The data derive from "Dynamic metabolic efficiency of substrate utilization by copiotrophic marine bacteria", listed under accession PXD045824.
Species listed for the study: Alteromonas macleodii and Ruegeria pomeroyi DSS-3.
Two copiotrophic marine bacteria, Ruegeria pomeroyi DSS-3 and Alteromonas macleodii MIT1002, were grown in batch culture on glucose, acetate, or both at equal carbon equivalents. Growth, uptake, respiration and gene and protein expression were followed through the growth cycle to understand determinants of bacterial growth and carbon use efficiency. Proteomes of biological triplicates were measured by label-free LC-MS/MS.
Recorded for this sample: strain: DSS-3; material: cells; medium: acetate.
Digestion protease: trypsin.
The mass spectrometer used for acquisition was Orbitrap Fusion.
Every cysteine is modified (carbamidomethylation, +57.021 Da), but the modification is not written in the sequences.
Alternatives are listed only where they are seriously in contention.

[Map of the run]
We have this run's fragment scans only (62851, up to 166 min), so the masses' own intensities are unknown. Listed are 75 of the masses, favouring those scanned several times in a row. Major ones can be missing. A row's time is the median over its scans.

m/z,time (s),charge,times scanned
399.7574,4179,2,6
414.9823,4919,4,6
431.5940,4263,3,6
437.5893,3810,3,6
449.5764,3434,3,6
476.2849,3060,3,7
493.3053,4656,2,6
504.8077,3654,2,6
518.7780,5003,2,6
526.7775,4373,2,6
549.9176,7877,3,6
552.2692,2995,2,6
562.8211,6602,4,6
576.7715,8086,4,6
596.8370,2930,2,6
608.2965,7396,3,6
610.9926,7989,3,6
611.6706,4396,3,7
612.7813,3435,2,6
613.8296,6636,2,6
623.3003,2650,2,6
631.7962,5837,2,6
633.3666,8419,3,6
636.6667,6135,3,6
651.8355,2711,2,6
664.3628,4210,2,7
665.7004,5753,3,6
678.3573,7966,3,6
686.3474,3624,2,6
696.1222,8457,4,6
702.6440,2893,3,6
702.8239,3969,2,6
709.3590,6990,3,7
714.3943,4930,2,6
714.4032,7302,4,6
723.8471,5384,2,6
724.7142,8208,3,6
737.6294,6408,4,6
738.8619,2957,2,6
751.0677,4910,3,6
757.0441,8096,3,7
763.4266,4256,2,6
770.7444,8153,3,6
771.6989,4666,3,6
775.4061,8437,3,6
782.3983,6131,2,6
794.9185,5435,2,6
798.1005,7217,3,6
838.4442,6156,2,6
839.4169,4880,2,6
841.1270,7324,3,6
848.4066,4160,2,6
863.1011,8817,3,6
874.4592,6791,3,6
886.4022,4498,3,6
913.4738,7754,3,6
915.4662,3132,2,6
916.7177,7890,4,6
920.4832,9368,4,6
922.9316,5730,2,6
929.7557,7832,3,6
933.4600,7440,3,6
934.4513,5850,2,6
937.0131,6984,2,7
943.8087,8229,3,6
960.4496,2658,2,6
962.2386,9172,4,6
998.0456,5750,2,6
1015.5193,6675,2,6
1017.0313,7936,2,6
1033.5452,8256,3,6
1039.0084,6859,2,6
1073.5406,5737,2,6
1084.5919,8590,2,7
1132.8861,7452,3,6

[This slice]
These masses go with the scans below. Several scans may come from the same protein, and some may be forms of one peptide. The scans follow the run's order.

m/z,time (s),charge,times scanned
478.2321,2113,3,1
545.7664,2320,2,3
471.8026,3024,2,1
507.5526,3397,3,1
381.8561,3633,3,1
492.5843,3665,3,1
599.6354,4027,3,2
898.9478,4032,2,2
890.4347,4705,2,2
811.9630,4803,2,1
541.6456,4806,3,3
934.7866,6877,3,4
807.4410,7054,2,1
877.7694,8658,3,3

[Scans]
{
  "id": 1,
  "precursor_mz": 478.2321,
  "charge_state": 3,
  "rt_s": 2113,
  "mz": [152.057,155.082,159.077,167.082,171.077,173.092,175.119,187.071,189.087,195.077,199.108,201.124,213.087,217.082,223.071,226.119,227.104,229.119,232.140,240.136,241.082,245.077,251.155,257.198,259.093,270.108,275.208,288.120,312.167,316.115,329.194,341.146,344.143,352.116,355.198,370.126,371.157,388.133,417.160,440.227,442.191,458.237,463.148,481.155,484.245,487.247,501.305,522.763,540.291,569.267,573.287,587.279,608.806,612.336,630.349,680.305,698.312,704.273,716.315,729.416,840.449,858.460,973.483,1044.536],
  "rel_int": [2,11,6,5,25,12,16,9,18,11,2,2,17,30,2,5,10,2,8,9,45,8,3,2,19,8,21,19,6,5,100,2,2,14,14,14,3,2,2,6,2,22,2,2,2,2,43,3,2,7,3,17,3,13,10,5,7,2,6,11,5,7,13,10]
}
Assignments: 189.087 is a2, 217.082 is b2, 251.155 is y4++, 257.198 is y2-H2O, 270.108 is b3-H2O, 275.208 is y2, 288.120 is b3, 316.115 is int. ADE, 344.143 is int. DEV, 355.198 is int. PEK, 371.157 is b4-H2O, 417.160 is int. TADE, 442.191 is b5-H2O, 487.247 is y8++, 501.305 is y4, 522.763 is y9++, 573.287 is y10++, 608.806 is y11++, 612.336 is y5-H2O, 630.349 is y5, 704.273 is b7, 729.416 is y6, 840.449 is y7-H2O, 858.460 is y7, 973.483 is y8, 1044.536 is y9
Likeliest peptide: TDATADEVEPEKK
Certainty: confident, 99%
Source protein: Flagellar protein FliL (fliL, Q5LWY8)

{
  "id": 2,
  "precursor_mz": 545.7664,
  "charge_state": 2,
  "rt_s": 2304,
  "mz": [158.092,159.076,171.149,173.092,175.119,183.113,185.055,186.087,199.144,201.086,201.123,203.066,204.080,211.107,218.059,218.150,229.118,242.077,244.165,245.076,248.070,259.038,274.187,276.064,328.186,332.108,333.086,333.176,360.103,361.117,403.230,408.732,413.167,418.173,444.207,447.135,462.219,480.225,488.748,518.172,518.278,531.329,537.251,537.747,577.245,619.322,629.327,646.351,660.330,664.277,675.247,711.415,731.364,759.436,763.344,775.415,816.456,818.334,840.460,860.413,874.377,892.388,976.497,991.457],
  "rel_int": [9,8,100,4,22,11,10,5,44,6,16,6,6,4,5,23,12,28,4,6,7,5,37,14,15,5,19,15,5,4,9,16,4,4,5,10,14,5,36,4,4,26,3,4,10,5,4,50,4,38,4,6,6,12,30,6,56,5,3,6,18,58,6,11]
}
Assignments: 171.149 is a2, 185.055 is int. SD-H2O, 199.144 is b2, 201.123 is y2-NH3, 203.066 is int. SD, 211.107 is int. VE-H2O, 218.150 is y2, 229.118 is int. VE, 245.076 is int. DE, 328.186 is b3, 332.108 is int. SDE, 333.176 is y3, 360.103 is int. DED, 444.207 is y4-H2O, 447.135 is int. SDED, 462.219 is y4, 537.251 is prec-NH3++, 577.245 is y5, 664.277 is y6, 763.344 is y7, 874.377 is y8-H2O, 892.388 is y8, 991.457 is y9
Likeliest peptide: VVEVSDEDAK
Certainty: confident, 99%
Source protein: Ribosome-binding ATPase YchF (ychF, Q5LV85)
Apparently also in the isolation window: DCGIDKEVR (2+, m/z 546.26): 175.119 is y1, 274.187 is y2, 276.064 is b2, 333.086 is b3, 403.230 is y3, 646.351 is y5, 759.436 is y6, 816.456 is y7, 818.334 is b7

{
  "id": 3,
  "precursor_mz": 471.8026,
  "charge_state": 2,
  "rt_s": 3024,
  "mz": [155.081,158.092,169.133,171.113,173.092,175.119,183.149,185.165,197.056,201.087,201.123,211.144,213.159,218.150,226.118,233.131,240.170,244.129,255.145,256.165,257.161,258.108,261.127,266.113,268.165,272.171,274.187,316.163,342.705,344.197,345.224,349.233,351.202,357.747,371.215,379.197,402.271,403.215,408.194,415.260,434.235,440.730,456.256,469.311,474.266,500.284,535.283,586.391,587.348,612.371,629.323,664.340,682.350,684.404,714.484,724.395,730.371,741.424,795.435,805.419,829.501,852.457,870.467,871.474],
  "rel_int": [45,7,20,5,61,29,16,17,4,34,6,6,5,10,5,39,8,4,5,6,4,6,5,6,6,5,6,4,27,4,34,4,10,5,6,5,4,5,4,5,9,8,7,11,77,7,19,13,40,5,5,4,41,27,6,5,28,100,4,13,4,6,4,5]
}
Assignments: 201.123 is a2, 218.150 is y2, 349.233 is y7-NH3++, 357.747 is y7++, 402.271 is y4, 415.260 is y8++, 586.391 is y6, 612.371 is b6, 714.484 is y7
Likeliest peptide: LDKLAAIAK
Certainty: probable, 90%
Source protein: Ribosome-binding ATPase YchF (ychF, Q5LV85)
Apparently also in the isolation window: AEGPIEAVR (2+, m/z 471.26): 175.119 is y1, 201.087 is b2, 258.108 is b3, 274.187 is y2, 345.224 is y3, 474.266 is y4, 587.348 is y5, 684.404 is y6, 741.424 is y7, 870.467 is y8

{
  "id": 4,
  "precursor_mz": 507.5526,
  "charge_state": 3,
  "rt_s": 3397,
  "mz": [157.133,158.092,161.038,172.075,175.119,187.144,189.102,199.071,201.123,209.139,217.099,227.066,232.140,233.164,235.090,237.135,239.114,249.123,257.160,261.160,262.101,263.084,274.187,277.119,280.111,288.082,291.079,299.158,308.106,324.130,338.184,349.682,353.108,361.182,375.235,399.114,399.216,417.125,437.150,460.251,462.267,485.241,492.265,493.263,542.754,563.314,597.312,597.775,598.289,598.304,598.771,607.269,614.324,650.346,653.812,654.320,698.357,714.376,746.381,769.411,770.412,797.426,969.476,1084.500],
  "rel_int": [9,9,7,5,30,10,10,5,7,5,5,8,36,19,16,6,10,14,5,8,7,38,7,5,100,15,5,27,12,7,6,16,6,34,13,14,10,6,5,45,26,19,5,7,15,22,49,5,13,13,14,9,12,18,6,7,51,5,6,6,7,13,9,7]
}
Assignments: 158.092 is y1-NH3, 175.119 is y1, 201.123 is int. VT, 209.139 is int. HV-CO, 232.140 is y2, 237.135 is int. HV, 239.114 is int. TH, 249.123 is int. FE-CO, 277.119 is int. FE, 280.111 is a2, 288.082 is int. DGD, 299.158 is y5++, 308.106 is b2, 338.184 is int. VTH, 349.682 is y6++, 361.182 is y3, 399.216 is y7++, 417.125 is int. EDGD, 437.150 is b3, 460.251 is y4, 485.241 is y9++, 542.754 is y10++, 597.312 is y5, 607.269 is y11++, 698.357 is y6, 797.426 is y7, 969.476 is y9, 1084.500 is y10
Likeliest peptide: CFEDGDVTHVEGR
Certainty: confident, 99%
Source protein: Ribosome-binding ATPase YchF (ychF, Q5LV85)
Apparently also in the isolation window: IFTLHADHEQNASTSTVR (4+, m/z 507.50): 261.160 is b2, 274.187 is y2, 375.235 is y3, 462.267 is y4, 563.314 is y5, 650.346 is y6

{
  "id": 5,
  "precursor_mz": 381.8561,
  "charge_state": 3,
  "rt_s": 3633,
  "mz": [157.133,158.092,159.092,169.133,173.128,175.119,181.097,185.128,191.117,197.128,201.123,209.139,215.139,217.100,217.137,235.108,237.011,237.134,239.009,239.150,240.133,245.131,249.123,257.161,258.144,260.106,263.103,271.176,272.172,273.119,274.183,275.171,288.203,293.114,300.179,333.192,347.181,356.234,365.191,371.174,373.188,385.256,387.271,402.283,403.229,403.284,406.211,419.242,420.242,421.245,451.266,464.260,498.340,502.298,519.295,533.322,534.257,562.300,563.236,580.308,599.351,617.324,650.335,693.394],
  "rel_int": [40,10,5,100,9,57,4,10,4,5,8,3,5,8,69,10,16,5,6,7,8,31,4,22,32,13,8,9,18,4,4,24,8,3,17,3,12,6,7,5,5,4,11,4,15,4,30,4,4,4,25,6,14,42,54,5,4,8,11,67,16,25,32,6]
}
Assignments: no assignments
Likeliest peptide: no peptide assigned

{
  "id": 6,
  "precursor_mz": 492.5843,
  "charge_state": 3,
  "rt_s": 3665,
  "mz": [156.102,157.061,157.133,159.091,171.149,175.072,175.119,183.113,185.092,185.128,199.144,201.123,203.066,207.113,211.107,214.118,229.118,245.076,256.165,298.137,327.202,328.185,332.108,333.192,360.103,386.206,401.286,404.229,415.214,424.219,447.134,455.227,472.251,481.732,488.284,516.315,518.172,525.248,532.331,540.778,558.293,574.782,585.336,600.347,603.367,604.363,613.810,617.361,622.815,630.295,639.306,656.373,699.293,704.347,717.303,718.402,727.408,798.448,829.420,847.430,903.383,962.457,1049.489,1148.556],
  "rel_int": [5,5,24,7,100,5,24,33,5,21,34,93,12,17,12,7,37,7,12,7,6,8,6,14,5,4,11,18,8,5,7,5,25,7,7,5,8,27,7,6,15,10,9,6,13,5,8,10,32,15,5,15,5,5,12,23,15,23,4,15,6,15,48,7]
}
Compared with scan 2, this peptide measures about 385.21 Da heavier. Shared peaks include scan 2's b2 and b3. Moved by the same mass: that scan's y4 to 847.430 (y7 here), y5 to 962.457 (y8 here), y6 to 1049.489 (y9 here), y7 to 1148.556 (y10 here).
Assignments: 159.091 is immonium W, 171.149 is a2, 199.144 is b2, 328.185 is b3, 332.108 is int. SDE, 333.192 is y2, 360.103 is int. DED, 386.206 is int. DAKA, 404.229 is y3, 415.214 is y7-H2O++, 424.219 is y7++, 447.134 is int. SDED, 481.732 is y8++, 525.248 is y9++, 574.782 is y10++, 630.295 is y11-H2O++, 639.306 is y11++, 829.420 is y7-H2O, 847.430 is y7, 962.457 is y8, 1049.489 is y9, 1148.556 is y10
Likeliest peptide: VVEVSDEDAKAWK
Certainty: confident, 99%
Source protein: Ribosome-binding ATPase YchF (ychF, Q5LV85)

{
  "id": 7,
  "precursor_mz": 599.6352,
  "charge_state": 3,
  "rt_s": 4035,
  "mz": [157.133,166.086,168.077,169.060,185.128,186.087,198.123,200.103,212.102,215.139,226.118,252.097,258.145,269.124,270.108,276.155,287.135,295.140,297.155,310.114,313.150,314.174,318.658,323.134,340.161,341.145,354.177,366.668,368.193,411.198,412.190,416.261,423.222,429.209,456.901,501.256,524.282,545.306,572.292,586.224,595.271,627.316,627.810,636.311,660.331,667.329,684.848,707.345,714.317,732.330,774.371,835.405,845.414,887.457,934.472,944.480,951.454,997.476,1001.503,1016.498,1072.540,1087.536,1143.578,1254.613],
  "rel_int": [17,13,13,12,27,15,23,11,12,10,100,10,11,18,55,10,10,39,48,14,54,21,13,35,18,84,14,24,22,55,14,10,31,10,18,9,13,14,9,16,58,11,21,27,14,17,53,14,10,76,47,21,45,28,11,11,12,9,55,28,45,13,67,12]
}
Assignments: 168.077 is b2-H2O, 169.060 is b2-NH3, 186.087 is b2, 198.123 is int. PQ-CO, 200.103 is int. QA, 226.118 is int. PQ, 258.145 is y2-H2O, 269.124 is b3-H2O, 270.108 is b3-NH3, 276.155 is y2, 287.135 is b3, 297.155 is int. APQ, 310.114 is int. HGD, 340.161 is b4-H2O, 341.145 is b4-NH3, 366.668 is y6++, 368.193 is int. AAPQ, 411.198 is b5-H2O, 423.222 is y3, 429.209 is b5, 501.256 is y9++, 524.282 is int. PQAAGV, 572.292 is y11++, 595.271 is y5, 627.316 is y12-H2O++, 627.810 is y12-NH3++, 684.848 is y13++, 707.345 is b8-H2O, 714.317 is y6-H2O, 732.330 is y6, 835.405 is b10-H2O, 845.414 is y7, 934.472 is b11-H2O, 944.480 is y8, 1001.503 is y9, 1072.540 is y10, 1143.578 is y11, 1254.613 is y12-NH3
Likeliest peptide: QGTAAPQAAGVIHGDFEK
Certainty: confident, 99%
Source protein: Ribosome-binding ATPase YchF (ychF, Q5LV85)

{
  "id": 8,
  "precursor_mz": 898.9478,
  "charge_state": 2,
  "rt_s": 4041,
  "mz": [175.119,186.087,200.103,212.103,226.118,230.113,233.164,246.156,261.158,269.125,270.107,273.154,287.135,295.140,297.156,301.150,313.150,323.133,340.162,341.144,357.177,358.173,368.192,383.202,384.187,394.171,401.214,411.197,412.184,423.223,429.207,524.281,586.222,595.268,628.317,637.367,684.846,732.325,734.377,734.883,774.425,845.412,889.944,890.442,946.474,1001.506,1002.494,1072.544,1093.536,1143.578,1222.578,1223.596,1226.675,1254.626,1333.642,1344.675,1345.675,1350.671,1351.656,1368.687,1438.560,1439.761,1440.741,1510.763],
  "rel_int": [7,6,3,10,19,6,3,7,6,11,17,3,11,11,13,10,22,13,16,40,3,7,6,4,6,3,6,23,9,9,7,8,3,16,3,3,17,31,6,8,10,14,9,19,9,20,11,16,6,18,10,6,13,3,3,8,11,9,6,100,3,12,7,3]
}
Same neutral mass as scan 7, in a different charge state and at about the same time. Shared peaks include scan 7's y3, y5, y6, y7, y9, y10, y11 and y13++.
Assignments: 186.087 is b2, 200.103 is int. QA, 212.103 is int. GTA-H2O, 226.118 is int. PQ, 230.113 is int. GTA, 269.125 is b3-H2O, 270.107 is b3-NH3, 287.135 is b3, 297.156 is int. APQ, 301.150 is int. GTAA, 340.162 is b4-H2O, 341.144 is b4-NH3, 358.173 is b4, 368.192 is int. AAPQ, 401.214 is a5, 411.197 is b5-H2O, 412.184 is b5-NH3, 423.223 is y3, 429.207 is b5, 524.281 is int. PQAAGV, 595.268 is y5, 684.846 is y13++, 732.325 is y6, 845.412 is y7, 889.944 is prec-H2O++, 890.442 is prec-NH3++, 1001.506 is y9, 1072.544 is y10, 1143.578 is y11, 1254.626 is y12-NH3, 1350.671 is y13-H2O, 1351.656 is y13-NH3, 1368.687 is y13, 1510.763 is y15
Likeliest peptide: QGTAAPQAAGVIHGDFEK
Certainty: confident, 99%
Source protein: Ribosome-binding ATPase YchF (ychF, Q5LV85)

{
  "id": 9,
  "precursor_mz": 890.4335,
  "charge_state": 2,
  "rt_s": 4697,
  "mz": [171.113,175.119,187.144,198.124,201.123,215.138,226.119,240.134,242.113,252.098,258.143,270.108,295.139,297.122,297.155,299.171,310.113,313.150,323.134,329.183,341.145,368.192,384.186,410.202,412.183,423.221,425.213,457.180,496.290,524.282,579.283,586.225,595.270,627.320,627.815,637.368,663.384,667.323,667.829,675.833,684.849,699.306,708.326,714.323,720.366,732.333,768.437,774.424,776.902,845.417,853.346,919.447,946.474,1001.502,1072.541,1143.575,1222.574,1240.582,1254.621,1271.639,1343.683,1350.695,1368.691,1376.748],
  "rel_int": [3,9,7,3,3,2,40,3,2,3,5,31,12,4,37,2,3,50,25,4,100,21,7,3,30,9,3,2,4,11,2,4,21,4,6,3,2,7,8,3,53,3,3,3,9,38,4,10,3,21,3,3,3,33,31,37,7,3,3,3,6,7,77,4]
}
Compared with scan 8, this peptide measures about 17.03 Da lighter. Recurring here: that scan's y5, y6, y7, y9, y10, y11, y13 and y13++. Shifted by that mass: that scan's b3 to 270.108, b4 to 341.145, b5 to 412.183.
Assignments: 198.124 is int. PQ-CO, 226.119 is int. PQ, 240.134 is int. AAP, 242.113 is a3, 252.098 is b3-H2O, 258.143 is y2-H2O, 270.108 is b3, 297.155 is int. APQ, 299.171 is int. AAGV, 310.113 is int. HGD, 313.150 is a4, 323.134 is b4-H2O, 341.145 is b4, 368.192 is int. AAPQ, 384.186 is a5, 412.183 is b5, 423.221 is y3, 425.213 is int. PQAAG, 457.180 is int. HGDF, 524.282 is int. PQAAGV, 595.270 is y5, 627.320 is y12-H2O++, 627.815 is y12-NH3++, 684.849 is y13++, 708.326 is b8, 714.323 is y6-H2O, 720.366 is y14++, 732.333 is y6, 845.417 is y7, 1001.502 is y9, 1072.541 is y10, 1143.575 is y11, 1254.621 is y12-NH3, 1271.639 is y12, 1368.691 is y13
Likeliest peptide: (pyro)-QGTAAPQAAGVIHGDFEK
Certainty: confident, 99%
Source protein: Ribosome-binding ATPase YchF (ychF, Q5LV85)

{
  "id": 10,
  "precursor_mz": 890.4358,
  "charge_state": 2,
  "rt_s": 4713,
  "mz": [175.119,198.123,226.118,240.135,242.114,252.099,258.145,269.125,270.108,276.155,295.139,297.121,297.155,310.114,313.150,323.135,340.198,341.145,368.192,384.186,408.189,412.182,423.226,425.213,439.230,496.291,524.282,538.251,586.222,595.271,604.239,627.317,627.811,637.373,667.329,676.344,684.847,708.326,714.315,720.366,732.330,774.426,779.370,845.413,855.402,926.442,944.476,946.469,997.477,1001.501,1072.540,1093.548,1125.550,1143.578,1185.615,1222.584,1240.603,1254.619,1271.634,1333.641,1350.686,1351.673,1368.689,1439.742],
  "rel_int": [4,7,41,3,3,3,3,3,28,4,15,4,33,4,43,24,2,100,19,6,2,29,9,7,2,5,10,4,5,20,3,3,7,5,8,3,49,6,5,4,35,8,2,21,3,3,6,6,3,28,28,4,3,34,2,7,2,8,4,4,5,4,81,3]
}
The same precursor as scan 9 and at about the same time. Shared peaks include that scan's y7, y9, y10, y11, y12, y13, y13++ and y14++.
Assignments: 198.123 is int. PQ-CO, 226.118 is int. PQ, 240.135 is int. AAP, 242.114 is a3, 252.099 is b3-H2O, 258.145 is y2-H2O, 270.108 is b3, 276.155 is y2, 297.155 is int. APQ, 310.114 is int. HGD, 313.150 is a4, 323.135 is b4-H2O, 341.145 is b4, 368.192 is int. AAPQ, 384.186 is a5, 412.182 is b5, 423.226 is y3, 425.213 is int. PQAAG, 524.282 is int. PQAAGV, 538.251 is y4, 595.271 is y5, 627.317 is y12-H2O++, 627.811 is y12-NH3++, 684.847 is y13++, 708.326 is b8, 714.315 is y6-H2O, 720.366 is y14++, 732.330 is y6, 779.370 is b9, 845.413 is y7, 944.476 is y8, 1001.501 is y9, 1072.540 is y10, 1143.578 is y11, 1254.619 is y12-NH3, 1271.634 is y12, 1350.686 is y13-H2O, 1351.673 is y13-NH3, 1368.689 is y13
Likeliest peptide: (pyro)-QGTAAPQAAGVIHGDFEK
Certainty: confident, 99%
Source protein: Ribosome-binding ATPase YchF (ychF, Q5LV85)

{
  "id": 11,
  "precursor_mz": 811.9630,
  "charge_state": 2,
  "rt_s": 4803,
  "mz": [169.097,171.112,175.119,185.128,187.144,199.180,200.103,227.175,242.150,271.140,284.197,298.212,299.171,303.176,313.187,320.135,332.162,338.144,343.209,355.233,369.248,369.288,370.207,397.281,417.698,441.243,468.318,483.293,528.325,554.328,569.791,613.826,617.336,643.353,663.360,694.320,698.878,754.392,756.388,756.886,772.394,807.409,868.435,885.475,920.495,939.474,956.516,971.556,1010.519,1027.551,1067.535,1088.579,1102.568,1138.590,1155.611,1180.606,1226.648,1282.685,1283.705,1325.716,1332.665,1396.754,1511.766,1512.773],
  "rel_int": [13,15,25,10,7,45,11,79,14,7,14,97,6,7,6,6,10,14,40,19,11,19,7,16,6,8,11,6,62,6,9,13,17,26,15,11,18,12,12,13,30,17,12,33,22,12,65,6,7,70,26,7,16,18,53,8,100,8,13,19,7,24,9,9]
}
Assignments: 169.097 is int. PA, 171.112 is int. AV, 175.119 is y1, 185.128 is int. LA, 199.180 is a2, 200.103 is int. AQ, 227.175 is b2, 242.150 is int. AVA, 271.140 is int. AQA, 284.197 is int. LAV, 298.212 is b3, 299.171 is int. VAQ, 343.209 is y3, 355.233 is int. LAVA, 369.288 is a4, 370.207 is int. AVAQ, 397.281 is b4, 468.318 is b5, 528.325 is y5, 569.791 is y11-NH3++, 613.826 is y12++, 643.353 is y6, 663.360 is y13++, 698.878 is y14++, 772.394 is y7, 885.475 is y8, 956.516 is y9, 1010.519 is y10-NH3, 1027.551 is y10, 1138.590 is y11-NH3, 1155.611 is y11, 1226.648 is y12, 1325.716 is y13, 1396.754 is y14
Likeliest peptide: LLAVAQAALEDGKPAR
Certainty: confident, 99%
Source protein: Ribosome-binding ATPase YchF (ychF, Q5LV85)
Apparently also in the isolation window: VSQNHQLIPAYLGAANHGNGLTR (3+, m/z 811.09): 617.336 is y6, 754.392 is y7, 807.409 is b7, 868.435 is y8, 920.495 is b8, 939.474 is y9, 1067.535 is y11, 1088.579 is b10, 1511.766 is y15

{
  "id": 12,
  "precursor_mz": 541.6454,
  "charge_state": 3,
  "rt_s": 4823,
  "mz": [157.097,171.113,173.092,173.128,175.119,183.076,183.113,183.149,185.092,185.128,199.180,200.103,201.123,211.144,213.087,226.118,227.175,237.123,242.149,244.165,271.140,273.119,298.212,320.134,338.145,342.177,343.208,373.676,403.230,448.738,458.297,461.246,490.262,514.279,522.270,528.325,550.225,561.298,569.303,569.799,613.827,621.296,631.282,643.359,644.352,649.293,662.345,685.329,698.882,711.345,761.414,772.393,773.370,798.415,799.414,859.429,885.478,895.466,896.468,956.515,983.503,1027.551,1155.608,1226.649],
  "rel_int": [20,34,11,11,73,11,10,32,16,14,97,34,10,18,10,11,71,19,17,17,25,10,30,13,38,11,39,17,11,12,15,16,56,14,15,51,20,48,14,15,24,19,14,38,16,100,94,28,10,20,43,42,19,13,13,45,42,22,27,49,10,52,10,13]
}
The same neutral mass as scan 11, at another charge and at about the same time. Recurring here: scan 11's y7, y8, y9, y10, y11, y12, y12++ and y14++.
Assignments: 175.119 is y1, 199.180 is a2, 227.175 is b2, 242.149 is int. AVA, 271.140 is int. AQA, 298.212 is b3, 342.177 is int. AQAA, 343.208 is y3, 514.279 is y10++, 528.325 is y5, 569.303 is y11-H2O++, 569.799 is y11-NH3++, 613.827 is y12++, 698.882 is y14++, 772.393 is y7, 885.478 is y8, 956.515 is y9, 1027.551 is y10, 1155.608 is y11, 1226.649 is y12
Likeliest peptide: LLAVAQAALEDGKPAR
Certainty: confident, 99%
Source protein: Ribosome-binding ATPase YchF (ychF, Q5LV85)
Apparently also in the isolation window: EAHPDVPIVTASLDR (3+, m/z 540.62): 338.145 is b3, 403.230 is y3, 490.262 is y4, 550.225 is b5, 561.298 is y5, 649.293 is b6, 662.345 is y6, 761.414 is y7, 859.429 is b8

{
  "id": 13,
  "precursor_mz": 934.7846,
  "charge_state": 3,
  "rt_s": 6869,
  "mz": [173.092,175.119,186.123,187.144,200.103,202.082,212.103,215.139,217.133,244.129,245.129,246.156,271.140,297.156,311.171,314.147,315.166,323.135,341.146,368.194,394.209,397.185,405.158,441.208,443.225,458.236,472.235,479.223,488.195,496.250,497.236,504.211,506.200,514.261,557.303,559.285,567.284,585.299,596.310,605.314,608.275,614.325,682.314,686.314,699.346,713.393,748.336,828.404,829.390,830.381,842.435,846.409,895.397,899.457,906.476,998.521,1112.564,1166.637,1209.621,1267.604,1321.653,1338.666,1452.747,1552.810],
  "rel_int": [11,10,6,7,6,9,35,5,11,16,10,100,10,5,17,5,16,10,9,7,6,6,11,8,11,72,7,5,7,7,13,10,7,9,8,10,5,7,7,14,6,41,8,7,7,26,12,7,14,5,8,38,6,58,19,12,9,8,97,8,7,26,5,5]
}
Assignments: 173.092 is b2, 175.119 is y1, 187.144 is int. TI-CO, 200.103 is int. AQ, 212.103 is int. PN, 215.139 is int. TI, 217.133 is int. FP-CO, 244.129 is b3, 245.129 is int. FP, 246.156 is y2, 271.140 is int. AAQ, 297.156 is b4-H2O, 311.171 is int. PNV, 315.166 is b4, 323.135 is int. EPN-H2O, 341.146 is int. EPN, 368.194 is int. PNVG, 405.158 is int. PFC, 441.208 is y4-NH3, 443.225 is b5, 458.236 is y4, 496.250 is b6-H2O, 497.236 is b6-NH3, 504.211 is int. CTIE, 514.261 is b6, 557.303 is y5, 567.284 is b7-H2O, 585.299 is b7, 596.310 is y6-H2O, 605.314 is y12++, 614.325 is y6, 682.314 is b8-NH3, 699.346 is b8, 713.393 is y7, 748.336 is int. PFCTIE, 828.404 is b9-H2O, 829.390 is b9-NH3, 842.435 is y8, 846.409 is b9, 899.457 is y9, 998.521 is y10, 1112.564 is y11, 1209.621 is y12, 1338.666 is y13
Likeliest peptide: TAAAQAANFPFCTIEPNVGEVGVPDAR
Certainty: confident, 99%
Source protein: Ribosome-binding ATPase YchF (ychF, Q5LV85)

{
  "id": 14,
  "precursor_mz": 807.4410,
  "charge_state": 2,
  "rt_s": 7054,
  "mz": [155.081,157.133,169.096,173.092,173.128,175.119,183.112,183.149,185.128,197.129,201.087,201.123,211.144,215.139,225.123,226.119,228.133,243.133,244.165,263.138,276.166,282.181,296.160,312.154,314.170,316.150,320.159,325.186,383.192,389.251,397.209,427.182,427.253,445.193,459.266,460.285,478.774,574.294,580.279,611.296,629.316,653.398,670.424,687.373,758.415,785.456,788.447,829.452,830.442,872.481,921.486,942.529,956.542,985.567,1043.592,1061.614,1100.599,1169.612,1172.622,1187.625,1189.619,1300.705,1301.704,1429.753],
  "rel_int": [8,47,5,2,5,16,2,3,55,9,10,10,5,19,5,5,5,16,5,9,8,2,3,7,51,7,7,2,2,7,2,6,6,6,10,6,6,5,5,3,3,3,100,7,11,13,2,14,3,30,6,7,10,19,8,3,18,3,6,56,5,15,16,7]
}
Assignments: 157.133 is a2, 173.128 is int. IS-CO, 175.119 is y1, 183.112 is int. IS-H2O, 183.149 is int. PL-CO, 185.128 is b2, 197.129 is int. LT-H2O, 201.123 is int. IS, 211.144 is int. PL, 215.139 is int. LT, 225.123 is int. IE-H2O, 243.133 is int. IE, 276.166 is y2, 282.181 is int. PLA, 296.160 is b3-H2O, 314.170 is b3, 316.150 is int. ISD, 389.251 is y3, 397.209 is int. DPLA, 427.253 is b4, 445.193 is int. EISD, 460.285 is y4, 611.296 is b6-H2O, 629.316 is b6, 653.398 is y6-NH3, 670.424 is y6, 785.456 is y7, 872.481 is y8, 985.567 is y9, 1100.599 is y10, 1169.612 is y11-H2O, 1187.625 is y11, 1300.705 is y12, 1301.704 is y12 iso1, 1429.753 is y13
Likeliest peptide: AIEISDLSDPLALTR
Certainty: confident, 99%
Source protein: Flagellar protein FliL (fliL, Q5LWY8)

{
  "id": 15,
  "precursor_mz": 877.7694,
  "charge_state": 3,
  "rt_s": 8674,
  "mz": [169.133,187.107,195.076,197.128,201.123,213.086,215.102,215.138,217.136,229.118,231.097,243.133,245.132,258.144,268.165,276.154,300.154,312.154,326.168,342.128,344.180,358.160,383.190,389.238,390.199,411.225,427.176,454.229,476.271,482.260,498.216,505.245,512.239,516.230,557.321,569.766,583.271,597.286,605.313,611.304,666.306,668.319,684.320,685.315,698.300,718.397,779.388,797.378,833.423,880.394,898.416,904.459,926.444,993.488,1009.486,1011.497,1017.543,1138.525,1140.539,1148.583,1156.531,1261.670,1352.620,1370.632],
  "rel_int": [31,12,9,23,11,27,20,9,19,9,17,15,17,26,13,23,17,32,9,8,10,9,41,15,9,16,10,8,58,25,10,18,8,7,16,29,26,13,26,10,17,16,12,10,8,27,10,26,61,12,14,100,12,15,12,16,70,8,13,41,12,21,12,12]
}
Assignments: 169.133 is int. PV-CO, 187.107 is a2, 197.128 is int. PV, 201.123 is int. SI, 213.086 is int. DP, 215.102 is b2, 215.138 is int. TI, 217.136 is int. LM-CO, 229.118 is int. DL, 231.097 is int. ET, 243.133 is int. IE, 245.132 is int. LM, 258.144 is y2-H2O, 268.165 is int. PVA, 276.154 is y2, 300.154 is int. LAD, 312.154 is b3, 326.168 is int. ETI-H2O, 344.180 is int. ETI, 358.160 is int. DLE, 383.190 is int. DPVA, 389.238 is y3, 411.225 is b4, 454.229 is int. PVADA, 476.271 is y4, 482.260 is b5, 583.271 is int. PVADAE, 597.286 is b6, 605.313 is y5, 668.319 is b7, 718.397 is y6, 833.423 is y7, 898.416 is b9, 904.459 is y8, 993.488 is b10-H2O, 1011.497 is b10, 1017.543 is y9, 1140.539 is b11, 1148.583 is y10, 1261.670 is y11, 1352.620 is b13-H2O, 1370.632 is b13
Likeliest peptide: VDPVADAETIETELMLADLESIEK
Certainty: confident, 99%
Source protein: Ribosome-binding ATPase YchF (ychF, Q5LV85)

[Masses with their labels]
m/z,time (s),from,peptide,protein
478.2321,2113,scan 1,TDATADEVEPEKK,fliL
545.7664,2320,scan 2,VVEVSDEDAK,ychF
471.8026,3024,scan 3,LDKLAAIAK,ychF
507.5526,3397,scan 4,CFEDGDVTHVEGR,ychF
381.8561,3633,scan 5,unknown,-
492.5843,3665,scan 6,VVEVSDEDAKAWK,ychF
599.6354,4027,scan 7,QGTAAPQAAGVIHGDFEK,ychF
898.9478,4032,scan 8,QGTAAPQAAGVIHGDFEK,ychF
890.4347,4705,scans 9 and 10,(pyro)-QGTAAPQAAGVIHGDFEK,ychF
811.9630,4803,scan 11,LLAVAQAALEDGKPAR,ychF
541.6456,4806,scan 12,LLAVAQAALEDGKPAR,ychF
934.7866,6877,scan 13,TAAAQAANFPFCTIEPNVGEVGVPDAR,ychF
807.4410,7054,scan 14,AIEISDLSDPLALTR,fliL
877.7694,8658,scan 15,VDPVADAETIETELMLADLESIEK,ychF

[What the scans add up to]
- Scans 1 and 14: 2 peptides of Flagellar protein FliL (fliL, Q5LWY8). These scans cover residues 2-14 and 125-139 of its 168 residues.
- Scans 2, 3, 4, 6, 7, 8, 9, 10, 11, 12, 13 and 15: 8 peptides of Ribosome-binding ATPase YchF (ychF, Q5LV85). These scans cover residues 25-60, 107-143, 165-193 and 299-316 of its 365 residues.